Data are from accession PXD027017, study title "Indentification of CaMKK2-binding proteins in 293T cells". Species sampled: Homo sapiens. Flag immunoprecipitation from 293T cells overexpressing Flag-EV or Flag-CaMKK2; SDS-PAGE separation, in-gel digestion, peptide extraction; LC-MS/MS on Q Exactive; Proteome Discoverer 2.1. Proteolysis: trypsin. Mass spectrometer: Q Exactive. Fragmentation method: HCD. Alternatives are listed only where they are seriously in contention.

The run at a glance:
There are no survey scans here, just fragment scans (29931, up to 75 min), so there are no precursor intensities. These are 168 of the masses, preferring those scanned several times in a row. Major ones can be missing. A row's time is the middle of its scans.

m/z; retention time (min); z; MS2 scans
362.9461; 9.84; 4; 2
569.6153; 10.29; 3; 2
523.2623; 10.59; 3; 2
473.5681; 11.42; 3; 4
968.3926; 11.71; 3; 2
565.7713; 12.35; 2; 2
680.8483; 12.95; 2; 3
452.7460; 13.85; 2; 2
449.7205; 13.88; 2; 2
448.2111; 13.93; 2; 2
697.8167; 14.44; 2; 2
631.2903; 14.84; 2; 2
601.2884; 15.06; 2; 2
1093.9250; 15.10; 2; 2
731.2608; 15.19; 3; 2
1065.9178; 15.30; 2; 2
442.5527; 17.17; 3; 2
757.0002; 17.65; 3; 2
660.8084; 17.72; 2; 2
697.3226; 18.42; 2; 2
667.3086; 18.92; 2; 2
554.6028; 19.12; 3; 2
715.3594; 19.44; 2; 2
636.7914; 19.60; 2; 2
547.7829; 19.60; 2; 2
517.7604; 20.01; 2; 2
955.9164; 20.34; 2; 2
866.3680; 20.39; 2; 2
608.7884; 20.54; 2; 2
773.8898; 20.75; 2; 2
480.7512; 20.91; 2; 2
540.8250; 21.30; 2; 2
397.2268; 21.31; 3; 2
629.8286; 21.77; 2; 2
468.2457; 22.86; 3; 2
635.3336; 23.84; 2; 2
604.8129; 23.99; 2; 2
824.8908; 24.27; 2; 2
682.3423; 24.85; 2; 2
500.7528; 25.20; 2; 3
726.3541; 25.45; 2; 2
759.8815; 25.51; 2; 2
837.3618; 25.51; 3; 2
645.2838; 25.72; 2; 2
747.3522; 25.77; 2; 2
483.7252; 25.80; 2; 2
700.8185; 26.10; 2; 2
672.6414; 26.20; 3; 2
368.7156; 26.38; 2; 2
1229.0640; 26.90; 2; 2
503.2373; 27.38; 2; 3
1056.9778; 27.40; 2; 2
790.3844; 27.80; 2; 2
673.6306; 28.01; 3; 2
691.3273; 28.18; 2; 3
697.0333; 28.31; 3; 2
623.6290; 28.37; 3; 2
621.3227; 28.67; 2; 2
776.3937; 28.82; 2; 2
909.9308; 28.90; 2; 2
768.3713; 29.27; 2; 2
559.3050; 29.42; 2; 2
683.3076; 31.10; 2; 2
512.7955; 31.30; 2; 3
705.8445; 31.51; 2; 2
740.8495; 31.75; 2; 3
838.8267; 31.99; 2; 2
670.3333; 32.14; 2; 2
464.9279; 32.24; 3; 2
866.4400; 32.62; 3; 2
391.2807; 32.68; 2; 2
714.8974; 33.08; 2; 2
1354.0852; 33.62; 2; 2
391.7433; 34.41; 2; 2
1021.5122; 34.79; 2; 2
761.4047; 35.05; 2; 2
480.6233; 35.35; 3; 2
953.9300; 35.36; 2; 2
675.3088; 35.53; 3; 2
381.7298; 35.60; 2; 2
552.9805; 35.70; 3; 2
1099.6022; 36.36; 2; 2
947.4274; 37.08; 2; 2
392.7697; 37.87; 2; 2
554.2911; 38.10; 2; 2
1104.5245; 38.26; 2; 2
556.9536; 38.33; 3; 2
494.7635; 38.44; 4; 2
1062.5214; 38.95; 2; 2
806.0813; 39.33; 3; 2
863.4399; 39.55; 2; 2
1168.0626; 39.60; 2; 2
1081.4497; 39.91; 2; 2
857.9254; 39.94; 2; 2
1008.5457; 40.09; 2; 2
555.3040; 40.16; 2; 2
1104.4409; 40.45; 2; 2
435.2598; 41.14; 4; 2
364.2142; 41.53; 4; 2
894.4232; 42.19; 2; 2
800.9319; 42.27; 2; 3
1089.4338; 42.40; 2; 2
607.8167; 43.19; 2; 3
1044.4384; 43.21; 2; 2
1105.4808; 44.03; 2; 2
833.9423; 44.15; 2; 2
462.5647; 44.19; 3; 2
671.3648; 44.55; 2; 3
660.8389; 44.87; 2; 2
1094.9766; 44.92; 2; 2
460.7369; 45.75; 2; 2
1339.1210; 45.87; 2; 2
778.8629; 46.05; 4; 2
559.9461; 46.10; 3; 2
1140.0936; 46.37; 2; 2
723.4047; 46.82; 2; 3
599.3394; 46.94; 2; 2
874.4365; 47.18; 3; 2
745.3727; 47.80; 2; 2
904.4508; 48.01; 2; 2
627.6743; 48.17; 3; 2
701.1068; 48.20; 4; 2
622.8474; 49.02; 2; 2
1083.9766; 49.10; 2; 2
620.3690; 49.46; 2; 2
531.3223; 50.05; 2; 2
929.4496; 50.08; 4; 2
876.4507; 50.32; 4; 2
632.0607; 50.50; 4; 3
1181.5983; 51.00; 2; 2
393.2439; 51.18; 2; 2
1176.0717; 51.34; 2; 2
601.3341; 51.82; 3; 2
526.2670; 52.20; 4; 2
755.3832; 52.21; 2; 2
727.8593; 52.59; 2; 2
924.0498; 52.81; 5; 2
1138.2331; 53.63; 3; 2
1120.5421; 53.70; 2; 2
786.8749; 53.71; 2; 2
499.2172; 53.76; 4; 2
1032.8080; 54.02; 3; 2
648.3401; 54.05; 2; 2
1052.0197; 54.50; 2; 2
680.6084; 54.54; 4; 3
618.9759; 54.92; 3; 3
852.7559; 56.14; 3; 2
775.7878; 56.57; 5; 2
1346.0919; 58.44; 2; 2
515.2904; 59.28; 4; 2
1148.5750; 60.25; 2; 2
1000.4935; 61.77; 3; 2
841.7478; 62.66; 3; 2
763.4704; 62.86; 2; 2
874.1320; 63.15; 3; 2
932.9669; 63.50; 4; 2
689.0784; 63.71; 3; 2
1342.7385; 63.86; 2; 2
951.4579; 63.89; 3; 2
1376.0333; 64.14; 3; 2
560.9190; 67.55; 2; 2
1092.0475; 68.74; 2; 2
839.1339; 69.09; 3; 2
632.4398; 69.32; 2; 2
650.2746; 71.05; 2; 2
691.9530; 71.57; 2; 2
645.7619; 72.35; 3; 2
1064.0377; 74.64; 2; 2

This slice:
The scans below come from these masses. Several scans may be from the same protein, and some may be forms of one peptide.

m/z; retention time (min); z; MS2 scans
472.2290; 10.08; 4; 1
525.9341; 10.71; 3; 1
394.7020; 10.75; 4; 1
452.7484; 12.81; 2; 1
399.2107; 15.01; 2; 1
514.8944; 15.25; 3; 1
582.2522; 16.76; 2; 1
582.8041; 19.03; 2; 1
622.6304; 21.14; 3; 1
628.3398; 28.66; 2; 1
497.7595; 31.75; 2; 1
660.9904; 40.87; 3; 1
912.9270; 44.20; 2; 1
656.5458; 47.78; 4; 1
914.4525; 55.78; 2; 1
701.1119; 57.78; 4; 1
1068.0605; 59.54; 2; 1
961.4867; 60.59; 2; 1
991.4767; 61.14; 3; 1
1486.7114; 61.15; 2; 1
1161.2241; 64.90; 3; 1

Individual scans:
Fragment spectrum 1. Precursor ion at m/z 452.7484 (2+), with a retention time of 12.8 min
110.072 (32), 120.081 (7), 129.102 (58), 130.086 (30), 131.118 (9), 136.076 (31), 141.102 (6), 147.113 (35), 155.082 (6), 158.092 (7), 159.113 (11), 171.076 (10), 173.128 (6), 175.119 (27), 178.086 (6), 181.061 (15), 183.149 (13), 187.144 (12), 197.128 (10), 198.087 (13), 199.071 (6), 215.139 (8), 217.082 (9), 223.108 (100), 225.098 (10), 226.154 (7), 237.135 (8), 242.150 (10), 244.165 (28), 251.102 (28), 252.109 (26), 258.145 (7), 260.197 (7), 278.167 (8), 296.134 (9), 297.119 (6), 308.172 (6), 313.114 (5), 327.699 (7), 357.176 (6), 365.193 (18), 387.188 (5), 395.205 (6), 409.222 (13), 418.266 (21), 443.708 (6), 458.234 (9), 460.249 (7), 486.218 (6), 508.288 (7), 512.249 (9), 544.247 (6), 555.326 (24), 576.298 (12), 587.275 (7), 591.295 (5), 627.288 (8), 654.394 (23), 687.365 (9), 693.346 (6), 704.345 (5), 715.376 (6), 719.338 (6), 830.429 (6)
Match: SYVHSALK
Est. probability: 0.99
Assignments: 110.072: immonium H, 129.102: y1-18, 130.086: y1-17, 136.076: immonium Y, 147.113: y1, 223.108: a2, 225.098: internal-HS, 237.135: internal-VH, 251.102: b2, 260.197: y2, 278.167: y5^2+, 296.134: internal-HSA, 327.699: y6^2+, 395.205: internal-VHSA, 409.222: internal-HSAL, 418.266: y4, 555.326: y5, 627.288: b6-18, 654.394: y6

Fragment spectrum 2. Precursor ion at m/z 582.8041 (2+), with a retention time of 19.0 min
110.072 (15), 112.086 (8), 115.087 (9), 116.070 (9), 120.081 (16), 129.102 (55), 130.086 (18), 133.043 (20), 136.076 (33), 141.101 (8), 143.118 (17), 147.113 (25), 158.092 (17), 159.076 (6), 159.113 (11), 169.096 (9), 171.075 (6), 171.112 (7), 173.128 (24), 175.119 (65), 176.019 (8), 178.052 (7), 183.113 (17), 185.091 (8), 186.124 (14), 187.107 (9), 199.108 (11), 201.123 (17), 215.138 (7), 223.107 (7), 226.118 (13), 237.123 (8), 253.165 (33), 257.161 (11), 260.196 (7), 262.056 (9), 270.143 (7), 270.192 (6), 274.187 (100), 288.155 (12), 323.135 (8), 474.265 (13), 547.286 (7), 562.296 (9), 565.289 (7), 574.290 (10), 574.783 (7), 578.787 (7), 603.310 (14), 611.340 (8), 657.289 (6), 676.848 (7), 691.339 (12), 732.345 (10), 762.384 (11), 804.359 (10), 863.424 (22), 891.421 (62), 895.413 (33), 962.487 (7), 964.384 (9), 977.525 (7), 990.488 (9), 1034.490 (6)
Match: LRYEEAEVR
Est. probability: 0.99
Assignments: 112.086: immonium R-17, 136.076: immonium Y, 158.092: y1-17, 175.119: y1, 253.165: b2-17, 257.161: y2-17, 270.192: b2, 274.187: y2, 474.265: y4, 562.296: b4, 574.290: precursor-17^2+, 603.310: y5, 691.339: b5, 732.345: y6, 762.384: b6, 863.424: a7, 891.421: b7, 895.413: y7, 962.487: a8, 990.488: b8, 1034.490: y8-17

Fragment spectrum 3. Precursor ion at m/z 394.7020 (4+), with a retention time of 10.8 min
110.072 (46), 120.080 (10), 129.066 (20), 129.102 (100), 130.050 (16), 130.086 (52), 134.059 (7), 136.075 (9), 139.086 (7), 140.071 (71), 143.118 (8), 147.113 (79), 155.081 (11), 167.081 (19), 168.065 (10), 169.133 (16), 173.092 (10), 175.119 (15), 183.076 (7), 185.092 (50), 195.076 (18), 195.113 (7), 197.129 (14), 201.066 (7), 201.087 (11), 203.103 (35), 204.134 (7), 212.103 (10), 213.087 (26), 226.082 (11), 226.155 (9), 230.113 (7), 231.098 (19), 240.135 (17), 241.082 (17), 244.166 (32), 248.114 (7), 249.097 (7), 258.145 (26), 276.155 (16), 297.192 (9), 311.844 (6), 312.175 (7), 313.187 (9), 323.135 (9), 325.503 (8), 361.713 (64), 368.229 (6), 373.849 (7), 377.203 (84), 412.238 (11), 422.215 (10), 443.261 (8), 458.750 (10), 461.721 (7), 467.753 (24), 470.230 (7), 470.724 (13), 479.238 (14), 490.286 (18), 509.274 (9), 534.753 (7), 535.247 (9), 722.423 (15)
Match: KKQEAEENEITEK
Est. probability: 0.99
Assignments: 129.102: b2^2+, 130.086: y1-17, 147.113: y1, 258.145: y2-18, 276.155: y2, 368.229: b3-17, 377.203: y3, 422.215: b7^2+, 470.230: b8-18^2+, 470.724: b8-17^2+, 479.238: b8^2+, 490.286: y4, 534.753: b9-18^2+, 535.247: b9-17^2+

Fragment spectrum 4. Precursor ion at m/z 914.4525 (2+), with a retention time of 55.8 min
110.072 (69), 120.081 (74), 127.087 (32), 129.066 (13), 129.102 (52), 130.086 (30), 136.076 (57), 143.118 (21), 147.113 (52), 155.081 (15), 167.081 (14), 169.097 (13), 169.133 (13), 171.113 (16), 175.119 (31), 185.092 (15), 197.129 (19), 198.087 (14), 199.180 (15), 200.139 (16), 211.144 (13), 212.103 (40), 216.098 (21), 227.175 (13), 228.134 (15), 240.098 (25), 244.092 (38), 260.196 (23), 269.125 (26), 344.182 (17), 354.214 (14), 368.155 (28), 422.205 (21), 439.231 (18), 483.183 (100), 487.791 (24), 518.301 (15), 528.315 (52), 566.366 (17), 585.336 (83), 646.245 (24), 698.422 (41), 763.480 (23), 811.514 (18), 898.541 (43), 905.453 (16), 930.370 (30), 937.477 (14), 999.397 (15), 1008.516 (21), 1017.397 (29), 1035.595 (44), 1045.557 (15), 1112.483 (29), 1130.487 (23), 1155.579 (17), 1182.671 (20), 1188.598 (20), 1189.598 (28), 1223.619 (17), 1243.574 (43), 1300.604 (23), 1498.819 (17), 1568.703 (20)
Match: [Gln->pyro-Glu]-QQQDYFHSILGPGNIK
Est. probability: 0.99
Assignments: 110.072: immonium H, 120.081: immonium F, 127.087: internal-GP-28, 129.102: y1-18, 130.086: y1-17, 136.076: immonium Y, 143.118: internal-LG-28, 147.113: y1, 155.081: internal-GP, 171.113: internal-LG, 199.180: internal-IL-28, 200.139: internal-NI-28, 212.103: a2, 216.098: internal-QD-28, 227.175: internal-IL, 228.134: internal-NI, 240.098: b2, 244.092: internal-QD, 260.196: y2, 269.125: internal-PGN, 368.155: b3, 483.183: b4, 518.301: y10^2+, 528.315: y5, 585.336: y6, 646.245: b5, 698.422: y7, 811.514: y8, 898.541: y9, 905.453: precursor-18^2+, 930.370: b7, 999.397: b8-18, 1017.397: b8, 1035.595: y10, 1112.483: b9-18, 1130.487: b9, 1182.671: y11, 1243.574: b10, 1300.604: b11, 1568.703: b14

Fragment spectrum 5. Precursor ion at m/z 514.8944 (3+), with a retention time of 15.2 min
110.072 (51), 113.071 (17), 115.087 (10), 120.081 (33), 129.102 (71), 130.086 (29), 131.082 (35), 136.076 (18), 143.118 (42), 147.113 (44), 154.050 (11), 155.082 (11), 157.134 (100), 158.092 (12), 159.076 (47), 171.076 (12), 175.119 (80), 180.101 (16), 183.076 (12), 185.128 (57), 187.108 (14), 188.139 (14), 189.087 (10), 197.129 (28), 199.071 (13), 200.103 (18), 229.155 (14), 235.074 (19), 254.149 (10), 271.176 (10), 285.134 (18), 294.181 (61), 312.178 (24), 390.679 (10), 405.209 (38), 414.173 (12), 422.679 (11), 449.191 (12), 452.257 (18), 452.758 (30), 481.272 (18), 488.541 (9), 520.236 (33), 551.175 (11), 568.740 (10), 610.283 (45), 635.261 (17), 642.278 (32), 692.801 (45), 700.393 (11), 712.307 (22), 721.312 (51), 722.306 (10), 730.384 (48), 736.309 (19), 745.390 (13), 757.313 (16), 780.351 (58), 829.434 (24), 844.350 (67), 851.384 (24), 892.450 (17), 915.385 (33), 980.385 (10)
Match: TGTFREDTDDTER
Est. probability: 0.99
Assignments: 120.081: immonium F, 131.082: a2, 158.092: y1-17, 159.076: b2, 175.119: y1, 405.209: y3, 520.236: y4, 568.740: y9^2+, 635.261: y5, 642.278: y10^2+, 692.801: y11^2+, 712.307: y12-18^2+, 721.312: y12^2+, 736.309: y6, 980.385: y8
Probable second peptide in the scan: LASM[Oxidation]SNDFK [z=2] - 147.113: y1, 185.128: b2, 294.181: y2, 610.283: y5, 757.313: y6, 844.350: y7, 915.385: y8

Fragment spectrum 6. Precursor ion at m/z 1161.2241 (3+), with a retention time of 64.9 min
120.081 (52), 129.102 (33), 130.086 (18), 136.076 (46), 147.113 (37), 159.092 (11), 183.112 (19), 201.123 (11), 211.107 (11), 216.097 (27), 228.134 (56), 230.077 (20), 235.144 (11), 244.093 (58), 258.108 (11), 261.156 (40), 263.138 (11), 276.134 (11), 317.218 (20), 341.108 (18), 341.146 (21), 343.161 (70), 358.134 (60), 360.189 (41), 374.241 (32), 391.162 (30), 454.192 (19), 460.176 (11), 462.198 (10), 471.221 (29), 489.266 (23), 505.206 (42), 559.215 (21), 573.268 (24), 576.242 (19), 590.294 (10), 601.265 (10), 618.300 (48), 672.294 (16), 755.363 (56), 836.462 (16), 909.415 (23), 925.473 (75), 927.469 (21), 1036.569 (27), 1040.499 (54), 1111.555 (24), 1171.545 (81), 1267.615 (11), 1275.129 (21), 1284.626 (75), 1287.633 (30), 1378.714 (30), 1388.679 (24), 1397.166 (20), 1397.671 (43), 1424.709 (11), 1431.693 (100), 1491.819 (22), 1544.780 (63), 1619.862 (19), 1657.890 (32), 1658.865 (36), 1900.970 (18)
Match: INDQFAGYSQQDSQELLLFLMDGLHEDLNK
Est. probability: 0.99
Assignments: 120.081: immonium F, 129.102: y1-18, 130.086: y1-17, 136.076: immonium Y, 147.113: y1, 211.107: b2-17, 216.097: internal-SQ, 228.134: b2, 230.077: internal-ND, 244.093: internal-DQ, 258.108: internal-QE, 261.156: y2, 276.134: internal-QF, 343.161: b3, 358.134: internal-NDQ, 374.241: y3, 391.162: internal-DQF, 454.192: b4-17, 462.198: internal-DQFA, 471.221: b4, 489.266: y4, 505.206: internal-NDQF, 601.265: b5-17, 672.294: b6-17, 755.363: y6, 909.415: b8, 925.473: y8, 1040.499: y9, 1171.545: y10, 1284.626: y11, 1397.166: y24^2+, 1397.671: y24^2+ isotope, 1431.693: y12, 1544.780: y13

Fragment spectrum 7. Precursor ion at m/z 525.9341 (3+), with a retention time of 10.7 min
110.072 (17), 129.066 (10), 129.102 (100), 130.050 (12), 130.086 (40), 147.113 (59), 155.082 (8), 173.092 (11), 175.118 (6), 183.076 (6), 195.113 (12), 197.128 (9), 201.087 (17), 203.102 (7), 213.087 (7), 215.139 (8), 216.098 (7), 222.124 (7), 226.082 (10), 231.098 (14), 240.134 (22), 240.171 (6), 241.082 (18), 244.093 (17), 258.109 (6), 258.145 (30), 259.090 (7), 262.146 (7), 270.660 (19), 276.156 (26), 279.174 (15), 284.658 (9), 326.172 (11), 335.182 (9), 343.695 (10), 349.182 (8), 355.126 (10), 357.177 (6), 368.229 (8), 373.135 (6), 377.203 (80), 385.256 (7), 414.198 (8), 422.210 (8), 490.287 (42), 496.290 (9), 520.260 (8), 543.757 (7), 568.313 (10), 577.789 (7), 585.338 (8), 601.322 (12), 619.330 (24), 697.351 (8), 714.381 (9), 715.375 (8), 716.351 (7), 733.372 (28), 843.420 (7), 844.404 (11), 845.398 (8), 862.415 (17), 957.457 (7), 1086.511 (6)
Same neutral mass as scan 3, at another charge and at about the same time. Recurring here: scan 3's b2^2+, b7^2+, y1, y2, y3 and y4.
Match: KKQEAEENEITEK
Est. probability: 0.99
Assignments: 129.102: b2^2+, 130.086: y1-17, 147.113: y1, 173.092: internal-EA-28, 183.076: internal-EA-18, 197.128: internal-IT-18, 201.087: internal-EA, 203.102: internal-TE-28, 213.087: internal-TE-18, 215.139: internal-IT, 216.098: internal-EN-28, 226.082: internal-EN-18, 231.098: internal-TE, 240.171: b2-17, 241.082: internal-EE-18, 244.093: internal-EN, 258.109: internal-QE, 258.145: y2-18, 259.090: internal-EE, 276.156: y2, 284.658: b5-17^2+, 349.182: b6-17^2+, 355.126: internal-EEN-18, 357.177: internal-NEI, 368.229: b3-17, 373.135: internal-EEN, 377.203: y3, 385.256: b3, 422.210: b7^2+, 490.287: y4, 496.290: b4-18, 520.260: precursor-17^3+, 543.757: b9^2+, 568.313: b5-17, 585.338: b5, 601.322: y5-18, 619.330: y5, 697.351: b6-17, 714.381: b6, 716.351: y6-17, 733.372: y6, 843.420: b7, 844.404: y7-18, 862.415: y7, 957.457: b8, 1086.511: b9

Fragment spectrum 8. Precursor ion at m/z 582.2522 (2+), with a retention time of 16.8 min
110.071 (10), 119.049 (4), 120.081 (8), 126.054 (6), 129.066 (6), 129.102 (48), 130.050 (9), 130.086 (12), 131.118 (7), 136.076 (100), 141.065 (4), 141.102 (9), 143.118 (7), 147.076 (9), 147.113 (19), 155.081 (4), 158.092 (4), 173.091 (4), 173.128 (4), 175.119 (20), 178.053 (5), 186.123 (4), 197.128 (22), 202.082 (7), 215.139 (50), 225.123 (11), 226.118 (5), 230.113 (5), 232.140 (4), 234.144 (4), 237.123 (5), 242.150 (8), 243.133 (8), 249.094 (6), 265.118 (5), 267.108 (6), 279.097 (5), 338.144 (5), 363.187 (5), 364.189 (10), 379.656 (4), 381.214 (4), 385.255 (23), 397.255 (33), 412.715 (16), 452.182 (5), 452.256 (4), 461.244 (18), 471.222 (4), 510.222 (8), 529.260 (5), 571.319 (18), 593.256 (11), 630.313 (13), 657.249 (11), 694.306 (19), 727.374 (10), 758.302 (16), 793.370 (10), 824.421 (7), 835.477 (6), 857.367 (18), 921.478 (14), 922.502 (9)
Match: ELYTM[Oxidation]M[Oxidation]TDK
Est. probability: 0.99
Assignments: 129.102: y1-18, 130.086: y1-17, 136.076: immonium Y, 147.113: y1, 215.139: a2, 225.123: b2-18, 243.133: b2, 363.187: y3, 379.656: y6^2+, 452.182: y7-18^2+, 510.222: y4, 593.256: y5-64, 694.306: y6-64, 758.302: y6, 857.367: y7-64

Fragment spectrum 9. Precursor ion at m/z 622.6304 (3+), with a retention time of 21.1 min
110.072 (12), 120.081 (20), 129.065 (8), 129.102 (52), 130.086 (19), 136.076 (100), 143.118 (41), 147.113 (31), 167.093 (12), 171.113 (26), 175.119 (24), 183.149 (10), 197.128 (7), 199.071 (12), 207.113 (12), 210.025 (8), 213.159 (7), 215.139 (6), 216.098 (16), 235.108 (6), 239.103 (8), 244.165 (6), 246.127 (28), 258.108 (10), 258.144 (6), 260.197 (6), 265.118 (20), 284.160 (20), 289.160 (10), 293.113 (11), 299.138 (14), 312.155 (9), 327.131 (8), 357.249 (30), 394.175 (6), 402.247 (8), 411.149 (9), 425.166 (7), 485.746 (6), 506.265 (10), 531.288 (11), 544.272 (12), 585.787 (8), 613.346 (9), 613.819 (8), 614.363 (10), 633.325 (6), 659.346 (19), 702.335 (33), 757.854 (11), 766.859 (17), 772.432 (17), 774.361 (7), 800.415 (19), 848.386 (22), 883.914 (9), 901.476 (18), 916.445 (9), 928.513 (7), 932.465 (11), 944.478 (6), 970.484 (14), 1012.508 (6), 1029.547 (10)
Match: VAYEGSDSEKGEGAEPLK
Est. probability: 0.99
Assignments: 129.102: y1-18, 130.086: y1-17, 136.076: immonium Y, 143.118: a2, 147.113: y1, 171.113: b2, 258.108: internal-EGA, 260.197: y2, 357.249: y3, 702.335: y14^2+, 757.854: y15-18^2+, 766.859: y15^2+, 800.415: y8, 848.386: y16^2+, 883.914: y17^2+, 928.513: y9

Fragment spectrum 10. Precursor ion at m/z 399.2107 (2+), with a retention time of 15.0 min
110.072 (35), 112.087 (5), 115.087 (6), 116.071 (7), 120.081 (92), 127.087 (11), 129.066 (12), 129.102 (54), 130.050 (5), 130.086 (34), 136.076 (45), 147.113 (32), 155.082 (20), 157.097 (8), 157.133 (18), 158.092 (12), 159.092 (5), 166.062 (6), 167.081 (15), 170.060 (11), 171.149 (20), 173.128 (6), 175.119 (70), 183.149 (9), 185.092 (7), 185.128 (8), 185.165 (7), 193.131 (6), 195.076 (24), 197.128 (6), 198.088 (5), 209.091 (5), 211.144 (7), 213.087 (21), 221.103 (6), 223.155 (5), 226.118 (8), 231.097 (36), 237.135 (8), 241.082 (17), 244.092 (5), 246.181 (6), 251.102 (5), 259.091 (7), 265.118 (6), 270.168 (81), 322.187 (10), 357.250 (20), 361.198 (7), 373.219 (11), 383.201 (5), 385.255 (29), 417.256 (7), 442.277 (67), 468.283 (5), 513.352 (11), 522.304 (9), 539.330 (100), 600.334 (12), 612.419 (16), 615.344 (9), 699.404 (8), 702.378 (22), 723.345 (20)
Match: EEPGPLR
Est. probability: 0.95
Assignments: 112.087: immonium R-17, 158.092: y1-17, 175.119: y1, 231.097: a2, 241.082: b2-18, 259.091: b2, 270.168: y5^2+, 385.255: y3, 442.277: y4, 522.304: y5-17, 539.330: y5

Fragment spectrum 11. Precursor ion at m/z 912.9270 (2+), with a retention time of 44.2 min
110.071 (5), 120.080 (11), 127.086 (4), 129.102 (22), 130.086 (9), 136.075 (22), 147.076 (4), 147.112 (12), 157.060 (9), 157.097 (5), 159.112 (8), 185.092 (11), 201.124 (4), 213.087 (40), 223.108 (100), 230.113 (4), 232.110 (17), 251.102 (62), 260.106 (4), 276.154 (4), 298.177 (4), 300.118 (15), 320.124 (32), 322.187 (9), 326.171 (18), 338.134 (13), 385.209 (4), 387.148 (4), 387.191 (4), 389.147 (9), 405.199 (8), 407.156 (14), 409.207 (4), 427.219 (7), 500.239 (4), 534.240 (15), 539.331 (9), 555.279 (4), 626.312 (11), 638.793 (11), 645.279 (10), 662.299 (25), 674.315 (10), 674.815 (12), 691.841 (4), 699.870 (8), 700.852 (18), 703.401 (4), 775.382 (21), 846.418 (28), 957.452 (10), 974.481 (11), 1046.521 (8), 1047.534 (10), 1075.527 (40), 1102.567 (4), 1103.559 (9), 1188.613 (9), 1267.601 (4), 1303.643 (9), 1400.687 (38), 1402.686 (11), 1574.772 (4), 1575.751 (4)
Match: SYSSPDITQAIQEEEK
Est. probability: 0.99
Assignments: 129.102: y1-18, 130.086: y1-17, 136.075: immonium Y, 147.112: y1, 157.097: internal-SP-28, 185.092: internal-SP, 213.087: internal-PD, 223.108: a2, 230.113: internal-TQ, 251.102: b2, 276.154: y2, 300.118: internal-SPD, 320.124: b3-18, 326.171: internal-PDI, 338.134: b3, 387.148: internal-QEE, 387.191: y3-18, 405.199: y3, 407.156: b4-18, 427.219: internal-PDIT, 534.240: y4, 555.279: internal-PDITQ, 626.312: internal-PDITQA, 645.279: y5-17, 662.299: y5, 691.841: y12-18^2+, 700.852: y12^2+, 775.382: y6, 846.418: y7, 957.452: y8-17, 974.481: y8, 1075.527: y9, 1188.613: y10, 1303.643: y11, 1400.687: y12, 1574.772: y14

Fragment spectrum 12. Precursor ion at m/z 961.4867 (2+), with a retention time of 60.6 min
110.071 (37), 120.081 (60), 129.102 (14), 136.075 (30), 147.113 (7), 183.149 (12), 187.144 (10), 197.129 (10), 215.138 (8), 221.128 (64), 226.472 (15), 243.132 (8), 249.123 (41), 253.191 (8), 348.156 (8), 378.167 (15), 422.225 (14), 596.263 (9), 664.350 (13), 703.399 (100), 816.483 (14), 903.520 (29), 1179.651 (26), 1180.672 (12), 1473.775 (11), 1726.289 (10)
Match: TFEAFM[Oxidation]YLSLPLASTSK
Est. probability: 0.99
Assignments: 120.081: immonium F, 129.102: y1-18, 136.075: immonium Y, 147.113: y1, 221.128: a2, 249.123: b2, 348.156: internal-FEA, 378.167: b3, 422.225: y4, 703.399: y7, 816.483: y8, 903.520: y9, 1179.651: y11, 1473.775: y13

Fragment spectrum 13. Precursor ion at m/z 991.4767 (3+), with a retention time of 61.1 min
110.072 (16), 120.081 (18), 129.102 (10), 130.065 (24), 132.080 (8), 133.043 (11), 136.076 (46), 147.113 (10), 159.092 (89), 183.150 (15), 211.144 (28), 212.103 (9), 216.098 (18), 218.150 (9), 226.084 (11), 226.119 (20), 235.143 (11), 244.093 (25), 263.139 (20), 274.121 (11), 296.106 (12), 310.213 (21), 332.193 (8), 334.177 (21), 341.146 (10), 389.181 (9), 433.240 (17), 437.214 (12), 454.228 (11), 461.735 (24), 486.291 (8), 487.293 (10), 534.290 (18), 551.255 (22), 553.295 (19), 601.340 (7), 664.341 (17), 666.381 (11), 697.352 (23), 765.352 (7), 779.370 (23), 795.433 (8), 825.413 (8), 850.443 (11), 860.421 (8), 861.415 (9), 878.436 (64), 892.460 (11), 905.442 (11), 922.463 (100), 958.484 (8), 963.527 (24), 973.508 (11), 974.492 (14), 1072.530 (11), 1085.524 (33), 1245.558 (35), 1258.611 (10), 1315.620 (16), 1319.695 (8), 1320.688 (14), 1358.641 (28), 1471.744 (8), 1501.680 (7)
Match: NEPLVLEGGYENWLLC[Carbamidomethyl]YPQYTTNAK
Est. probability: 0.99
Assignments: 129.102: y1-18, 133.043: immonium C(cam), 136.076: immonium Y, 147.113: y1, 159.092: immonium W, 183.150: internal-PL-28, 211.144: internal-PL, 216.098: a2, 218.150: y2, 226.084: b2-18, 226.119: internal-PQ, 244.093: b2, 274.121: internal-LC[Carbamidomethyl], 310.213: internal-PLV, 332.193: y3, 341.146: b3, 389.181: internal-YPQ, 433.240: y4, 454.228: b4, 461.735: y8^2+, 534.290: y5, 553.295: b5, 666.381: b6, 697.352: y6, 825.413: y7, 905.442: y8-17, 922.463: y8, 1072.530: b10, 1085.524: y9, 1245.558: y10, 1315.620: b12, 1358.641: y11

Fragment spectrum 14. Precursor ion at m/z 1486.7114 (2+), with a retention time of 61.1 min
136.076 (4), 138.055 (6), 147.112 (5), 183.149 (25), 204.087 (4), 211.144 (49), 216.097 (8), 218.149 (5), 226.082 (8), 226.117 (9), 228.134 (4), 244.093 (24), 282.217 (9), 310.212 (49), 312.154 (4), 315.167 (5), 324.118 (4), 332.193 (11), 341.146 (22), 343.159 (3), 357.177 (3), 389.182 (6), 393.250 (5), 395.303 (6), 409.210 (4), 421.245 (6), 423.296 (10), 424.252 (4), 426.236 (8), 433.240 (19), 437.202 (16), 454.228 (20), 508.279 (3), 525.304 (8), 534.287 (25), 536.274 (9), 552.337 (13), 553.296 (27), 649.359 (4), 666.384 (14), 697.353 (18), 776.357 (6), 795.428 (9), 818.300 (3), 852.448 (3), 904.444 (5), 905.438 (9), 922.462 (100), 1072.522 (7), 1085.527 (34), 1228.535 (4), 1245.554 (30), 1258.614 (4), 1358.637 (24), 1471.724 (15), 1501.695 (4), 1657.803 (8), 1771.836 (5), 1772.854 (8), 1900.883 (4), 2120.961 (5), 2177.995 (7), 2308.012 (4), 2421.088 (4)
Same neutral mass as scan 13, in a different charge state and at about the same time. Shared peaks include that scan's y3, y4, y5, y6, y8, y9, y10 and y11.
Match: NEPLVLEGGYENWLLC[Carbamidomethyl]YPQYTTNAK
Est. probability: 0.99
Assignments: 136.076: immonium Y, 147.112: y1, 183.149: internal-PL-28, 211.144: internal-PL, 216.097: a2, 218.149: y2, 226.082: b2-18, 226.117: internal-PQ, 244.093: b2, 310.212: internal-PLV, 315.167: y3-17, 324.118: b3-17, 332.193: y3, 341.146: b3, 357.177: internal-LEGG, 389.182: internal-YPQ, 423.296: internal-PLVL, 426.236: a4, 433.240: y4, 437.202: b4-17, 454.228: b4, 525.304: a5, 534.287: y5, 536.274: b5-17, 552.337: internal-PLVLE, 553.296: b5, 649.359: b6-17, 666.384: b6, 697.353: y6, 795.428: b7, 852.448: b8, 904.444: y8-18, 905.438: y8-17, 922.462: y8, 1072.522: b10, 1085.527: y9, 1228.535: y10-17, 1245.554: y10, 1358.637: y11, 1471.724: y12, 1501.695: b13, 1657.803: y13, 1771.836: y14, 1772.854: y14 isotope, 1900.883: y15, 2120.961: y17, 2177.995: y18

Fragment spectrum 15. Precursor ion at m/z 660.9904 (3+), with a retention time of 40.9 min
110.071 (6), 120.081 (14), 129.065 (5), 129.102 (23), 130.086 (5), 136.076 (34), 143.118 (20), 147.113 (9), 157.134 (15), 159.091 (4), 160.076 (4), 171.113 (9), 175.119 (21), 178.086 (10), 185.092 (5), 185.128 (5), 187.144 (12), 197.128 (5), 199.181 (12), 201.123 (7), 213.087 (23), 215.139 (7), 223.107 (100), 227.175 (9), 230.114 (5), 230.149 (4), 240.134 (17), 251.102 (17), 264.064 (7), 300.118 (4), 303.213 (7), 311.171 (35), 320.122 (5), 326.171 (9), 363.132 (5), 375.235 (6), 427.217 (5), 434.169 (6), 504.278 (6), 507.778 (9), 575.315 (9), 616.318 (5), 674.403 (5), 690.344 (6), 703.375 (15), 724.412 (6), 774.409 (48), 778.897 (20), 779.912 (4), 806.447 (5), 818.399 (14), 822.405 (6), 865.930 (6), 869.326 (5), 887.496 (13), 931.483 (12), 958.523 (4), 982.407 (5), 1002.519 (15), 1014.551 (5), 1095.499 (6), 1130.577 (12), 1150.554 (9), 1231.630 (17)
Relative to scan 11, this peptide measures about 156.11 Da heavier. Shared peaks include scan 11's b2. Moved by the same mass: scan 11's y1 to 303.213 (y2 here), y4 to 690.344 (y5 here), y5 to 818.399 (y6 here), y6 to 931.483 (y7 here), y7 to 1002.519 (y8 here).
Match: SYSSPDITQAIQEEEKR
Est. probability: 0.99
Assignments: 136.076: immonium Y, 175.119: y1, 223.107: a2, 251.102: b2, 300.118: internal-SPD, 303.213: y2, 320.122: b3-18, 326.171: internal-PDI, 427.217: internal-PDIT, 616.318: y10^2+, 690.344: y5, 778.897: y13^2+, 818.399: y6, 865.930: y15^2+, 931.483: y7, 1002.519: y8, 1130.577: y9, 1231.630: y10

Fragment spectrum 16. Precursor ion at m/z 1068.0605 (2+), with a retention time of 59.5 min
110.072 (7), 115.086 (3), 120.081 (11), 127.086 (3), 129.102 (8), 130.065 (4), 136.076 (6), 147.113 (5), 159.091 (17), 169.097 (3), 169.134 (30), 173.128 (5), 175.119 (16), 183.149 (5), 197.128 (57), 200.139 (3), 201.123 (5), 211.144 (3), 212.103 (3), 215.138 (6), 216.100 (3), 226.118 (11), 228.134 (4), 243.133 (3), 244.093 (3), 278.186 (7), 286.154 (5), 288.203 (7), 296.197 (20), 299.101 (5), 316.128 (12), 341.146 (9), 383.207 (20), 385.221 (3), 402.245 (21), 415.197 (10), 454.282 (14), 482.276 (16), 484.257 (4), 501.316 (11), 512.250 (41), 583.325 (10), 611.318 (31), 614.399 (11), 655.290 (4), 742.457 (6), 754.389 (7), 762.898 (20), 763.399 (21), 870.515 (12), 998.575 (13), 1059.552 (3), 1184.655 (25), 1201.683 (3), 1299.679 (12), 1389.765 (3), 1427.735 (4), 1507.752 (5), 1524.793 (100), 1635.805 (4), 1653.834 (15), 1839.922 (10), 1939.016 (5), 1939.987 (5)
Match: VPVWEPQDWQQQLVNIR
Est. probability: 0.99
Assignments: 159.091: immonium W, 169.134: a2, 175.119: y1, 197.128: b2, 200.139: internal-NI-28, 226.118: internal-PQ, 228.134: internal-NI, 244.093: internal-QD, 278.186: b3-18, 286.154: internal-VW, 288.203: y2, 296.197: b3, 316.128: internal-WE, 341.146: internal-PQD, 383.207: internal-PVW, 385.221: y3-17, 402.245: y3, 415.197: internal-VWE, 454.282: a4, 482.276: b4, 501.316: y4, 512.250: internal-PVWE, 583.325: a5, 611.318: b5, 614.399: y5, 742.457: y6, 754.389: y12-17^2+, 762.898: y12^2+, 763.399: y12^2+ isotope, 870.515: y7, 998.575: y8, 1184.655: y9, 1299.679: y10, 1427.735: y11, 1507.752: y12-17, 1524.793: y12, 1653.834: y13, 1839.922: y14

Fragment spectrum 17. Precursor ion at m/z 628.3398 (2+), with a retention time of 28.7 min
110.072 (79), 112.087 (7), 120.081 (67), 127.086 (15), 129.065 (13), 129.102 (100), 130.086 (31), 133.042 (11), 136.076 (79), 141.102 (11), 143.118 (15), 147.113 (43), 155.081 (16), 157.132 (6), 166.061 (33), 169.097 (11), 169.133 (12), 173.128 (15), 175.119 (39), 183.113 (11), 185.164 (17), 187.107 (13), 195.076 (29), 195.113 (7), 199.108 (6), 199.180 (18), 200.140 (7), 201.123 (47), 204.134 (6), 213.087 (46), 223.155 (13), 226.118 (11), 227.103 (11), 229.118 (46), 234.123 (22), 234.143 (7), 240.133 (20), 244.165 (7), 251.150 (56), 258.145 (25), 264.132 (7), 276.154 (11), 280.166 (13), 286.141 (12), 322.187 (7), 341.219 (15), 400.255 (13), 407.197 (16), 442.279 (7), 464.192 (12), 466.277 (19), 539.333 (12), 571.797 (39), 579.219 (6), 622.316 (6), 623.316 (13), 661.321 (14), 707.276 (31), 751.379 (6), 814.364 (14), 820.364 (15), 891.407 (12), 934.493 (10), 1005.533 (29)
Match: IHAETALLMEK
Est. probability: 0.99
Assignments: 110.072: immonium H, 129.102: y1-18, 130.086: y1-17, 147.113: y1, 223.155: a2, 251.150: b2, 258.145: y2-18, 276.154: y2, 322.187: b3, 407.197: y3, 571.797: y10^2+, 623.316: b6, 934.493: y8, 1005.533: y9

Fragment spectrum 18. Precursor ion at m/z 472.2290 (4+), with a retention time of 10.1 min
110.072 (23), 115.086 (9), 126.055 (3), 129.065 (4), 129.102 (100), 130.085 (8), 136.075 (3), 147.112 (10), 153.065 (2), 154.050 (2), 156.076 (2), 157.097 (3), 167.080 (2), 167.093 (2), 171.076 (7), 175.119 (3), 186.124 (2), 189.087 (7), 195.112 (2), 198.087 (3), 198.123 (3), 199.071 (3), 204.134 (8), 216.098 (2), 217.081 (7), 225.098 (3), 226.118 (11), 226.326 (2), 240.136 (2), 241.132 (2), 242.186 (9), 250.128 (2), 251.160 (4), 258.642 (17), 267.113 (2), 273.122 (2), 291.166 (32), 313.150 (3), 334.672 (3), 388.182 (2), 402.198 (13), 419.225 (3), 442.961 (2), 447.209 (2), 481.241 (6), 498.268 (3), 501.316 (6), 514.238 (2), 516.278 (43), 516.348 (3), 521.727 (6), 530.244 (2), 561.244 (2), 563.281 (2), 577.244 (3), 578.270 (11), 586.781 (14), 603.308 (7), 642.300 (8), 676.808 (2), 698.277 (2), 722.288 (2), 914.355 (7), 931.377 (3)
Match: IKSESTN[Deamidated]HEQQSPQSGK
Est. probability: 0.85
Assignments: 110.072: immonium H, 129.102: y1-18, 130.085: y1-17, 147.112: y1, 171.076: internal-ST-18, 186.124: y2-18, 189.087: internal-ST, 198.087: internal-QS-18, 198.123: internal-PQ-28, 199.071: internal-SE-18, 204.134: y2, 216.098: internal-QS, 217.081: internal-SE, 226.118: internal-PQ, 242.186: b2, 250.128: y5-17^2+, 258.642: y5^2+, 273.122: internal-QSG, 291.166: y3, 313.150: internal-QSP, 402.198: y4-17, 419.225: y4, 498.268: y5-18, 514.238: b9^2+, 516.278: y5, 578.270: b10^2+, 603.308: y6, 642.300: b11^2+, 676.808: b12-18^2+

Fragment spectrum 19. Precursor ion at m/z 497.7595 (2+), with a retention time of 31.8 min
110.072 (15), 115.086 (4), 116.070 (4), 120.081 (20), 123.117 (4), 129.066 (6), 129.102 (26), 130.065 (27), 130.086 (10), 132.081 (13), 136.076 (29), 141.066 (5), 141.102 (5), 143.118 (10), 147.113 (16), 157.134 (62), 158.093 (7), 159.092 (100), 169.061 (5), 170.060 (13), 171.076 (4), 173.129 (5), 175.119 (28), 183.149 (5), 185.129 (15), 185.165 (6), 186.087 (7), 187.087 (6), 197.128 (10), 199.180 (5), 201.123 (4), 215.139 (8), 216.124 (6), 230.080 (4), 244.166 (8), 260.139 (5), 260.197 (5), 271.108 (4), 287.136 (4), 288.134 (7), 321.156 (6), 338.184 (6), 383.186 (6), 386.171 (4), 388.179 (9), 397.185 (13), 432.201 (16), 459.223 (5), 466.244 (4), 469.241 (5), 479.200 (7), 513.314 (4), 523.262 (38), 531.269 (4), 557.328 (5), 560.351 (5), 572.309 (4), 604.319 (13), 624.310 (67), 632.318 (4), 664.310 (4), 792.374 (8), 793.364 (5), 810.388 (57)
Match: ALWTGQYR
Est. probability: 0.99
Assignments: 136.076: immonium Y, 157.134: a2, 158.093: y1-17, 159.092: immonium W, 175.119: y1, 185.129: b2, 186.087: internal-GQ, 260.139: internal-WT-28, 287.136: internal-TGQ, 288.134: internal-WT, 321.156: y2-17, 338.184: y2, 397.185: y6-17^2+, 466.244: y3, 523.262: y4, 624.310: y5, 792.374: y6-18, 793.364: y6-17, 810.388: y6

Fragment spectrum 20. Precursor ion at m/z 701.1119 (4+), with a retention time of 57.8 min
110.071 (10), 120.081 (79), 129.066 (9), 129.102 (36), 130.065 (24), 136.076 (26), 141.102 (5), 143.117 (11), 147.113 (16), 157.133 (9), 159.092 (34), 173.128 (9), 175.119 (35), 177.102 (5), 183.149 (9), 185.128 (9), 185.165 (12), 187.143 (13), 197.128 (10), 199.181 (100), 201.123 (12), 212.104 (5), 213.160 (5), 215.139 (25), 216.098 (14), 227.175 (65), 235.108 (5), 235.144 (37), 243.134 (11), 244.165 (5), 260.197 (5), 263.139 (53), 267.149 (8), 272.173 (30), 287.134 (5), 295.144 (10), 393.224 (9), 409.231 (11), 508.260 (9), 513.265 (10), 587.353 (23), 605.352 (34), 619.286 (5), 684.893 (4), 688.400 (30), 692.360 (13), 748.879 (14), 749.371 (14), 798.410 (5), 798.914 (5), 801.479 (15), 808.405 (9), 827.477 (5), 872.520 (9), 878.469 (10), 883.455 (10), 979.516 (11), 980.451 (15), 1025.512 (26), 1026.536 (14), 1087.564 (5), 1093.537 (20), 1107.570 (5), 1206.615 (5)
Match: ELWHEIN[Deamidated]GLLVGFGQQTC[Carbamidomethyl]LPVHPR
Est. probability: 0.95
Assignments: 110.071: immonium H, 120.081: immonium F, 159.092: immonium W, 175.119: y1, 215.139: a2, 243.134: b2, 272.173: y2, 409.231: y3, 605.352: y5, 748.879: y13^2+, 798.410: y14^2+, 798.914: y14^2+ isotope, 808.405: b6, 878.469: y7, 979.516: y8, 980.451: b8, 1093.537: b9, 1107.570: y9, 1206.615: b10

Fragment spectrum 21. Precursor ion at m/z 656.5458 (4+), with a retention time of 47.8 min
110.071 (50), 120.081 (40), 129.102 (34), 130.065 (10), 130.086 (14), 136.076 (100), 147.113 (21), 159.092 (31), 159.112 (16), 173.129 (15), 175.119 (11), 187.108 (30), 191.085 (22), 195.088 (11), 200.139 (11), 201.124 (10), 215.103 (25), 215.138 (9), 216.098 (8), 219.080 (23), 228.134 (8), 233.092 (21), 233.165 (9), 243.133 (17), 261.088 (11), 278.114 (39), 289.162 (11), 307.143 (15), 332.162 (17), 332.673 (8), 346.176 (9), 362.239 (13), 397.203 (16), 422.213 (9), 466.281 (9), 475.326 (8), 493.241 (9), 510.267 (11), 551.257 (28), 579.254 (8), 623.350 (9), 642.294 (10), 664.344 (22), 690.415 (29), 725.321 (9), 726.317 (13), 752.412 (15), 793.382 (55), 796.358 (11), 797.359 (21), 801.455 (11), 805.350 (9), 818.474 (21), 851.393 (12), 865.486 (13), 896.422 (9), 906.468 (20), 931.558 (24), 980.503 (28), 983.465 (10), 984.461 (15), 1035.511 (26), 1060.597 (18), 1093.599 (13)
Match: YNLFSVSNHYGGLDGGHYTAYC[Carbamidomethyl]K
Est. probability: 0.60
Assignments: 110.071: immonium H, 120.081: immonium F, 129.102: y1-18, 130.086: y1-17, 136.076: immonium Y, 147.113: y1, 228.134: internal-GGL, 261.088: b2-17, 278.114: b2, 307.143: y2, 642.294: y5, 793.382: b7-18, 805.350: y6

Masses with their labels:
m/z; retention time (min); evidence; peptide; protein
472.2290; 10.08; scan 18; IKSESTN[Deamidated]HEQQSPQSGK; USP8
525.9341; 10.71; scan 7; KKQEAEENEITEK; USP8
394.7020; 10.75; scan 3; KKQEAEENEITEK; USP8
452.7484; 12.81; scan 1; SYVHSALK; USP8
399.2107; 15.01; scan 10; EEPGPLR; NTHL1
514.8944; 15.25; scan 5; TGTFREDTDDTER; USP8
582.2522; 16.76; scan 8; ELYTM[Oxidation]M[Oxidation]TDK; USP8
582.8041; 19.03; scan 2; LRYEEAEVR; USP8
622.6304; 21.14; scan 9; VAYEGSDSEKGEGAEPLK; NTHL1
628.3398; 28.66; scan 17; IHAETALLMEK; USP8
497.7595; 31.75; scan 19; ALWTGQYR; USP8
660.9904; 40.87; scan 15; SYSSPDITQAIQEEEKR; USP8
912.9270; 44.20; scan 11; SYSSPDITQAIQEEEK; USP8
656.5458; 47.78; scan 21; YNLFSVSNHYGGLDGGHYTAYC[Carbamidomethyl]K (uncertain); USP8, if the peptide is right
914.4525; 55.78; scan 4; [Gln->pyro-Glu]-QQQDYFHSILGPGNIK; USP8
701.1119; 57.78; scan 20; ELWHEIN[Deamidated]GLLVGFGQQTC[Carbamidomethyl]LPVHPR; NTHL1
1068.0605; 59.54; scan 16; VPVWEPQDWQQQLVNIR; NTHL1
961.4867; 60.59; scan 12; TFEAFM[Oxidation]YLSLPLASTSK; USP8
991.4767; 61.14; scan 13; NEPLVLEGGYENWLLC[Carbamidomethyl]YPQYTTNAK; USP8
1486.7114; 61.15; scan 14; NEPLVLEGGYENWLLC[Carbamidomethyl]YPQYTTNAK; USP8
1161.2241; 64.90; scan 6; INDQFAGYSQQDSQELLLFLMDGLHEDLNK; USP8

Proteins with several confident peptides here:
- Scans 1, 2, 3, 4, 5, 6, 7, 8, 11, 12, 13, 14, 15, 17, 18 and 19: 14 peptides of Ubiquitin carboxyl-terminal hydrolase 8 (USP8, P40818). These scans cover residues 35-42, 81-96, 111-119, 187-195, 292-316, 423-439, 465-475, 505-517, 616-628, 716-732, 836-843, 857-886 and 945-961 of its 1118 residues. Scan 21 may belong here too.
- Scans 9, 10, 16 and 20: 4 peptides of Endonuclease III-like protein 1 (NTHL1, P78549). These scans cover residues 26-32, 58-92 and 265-288 of its 304 residues.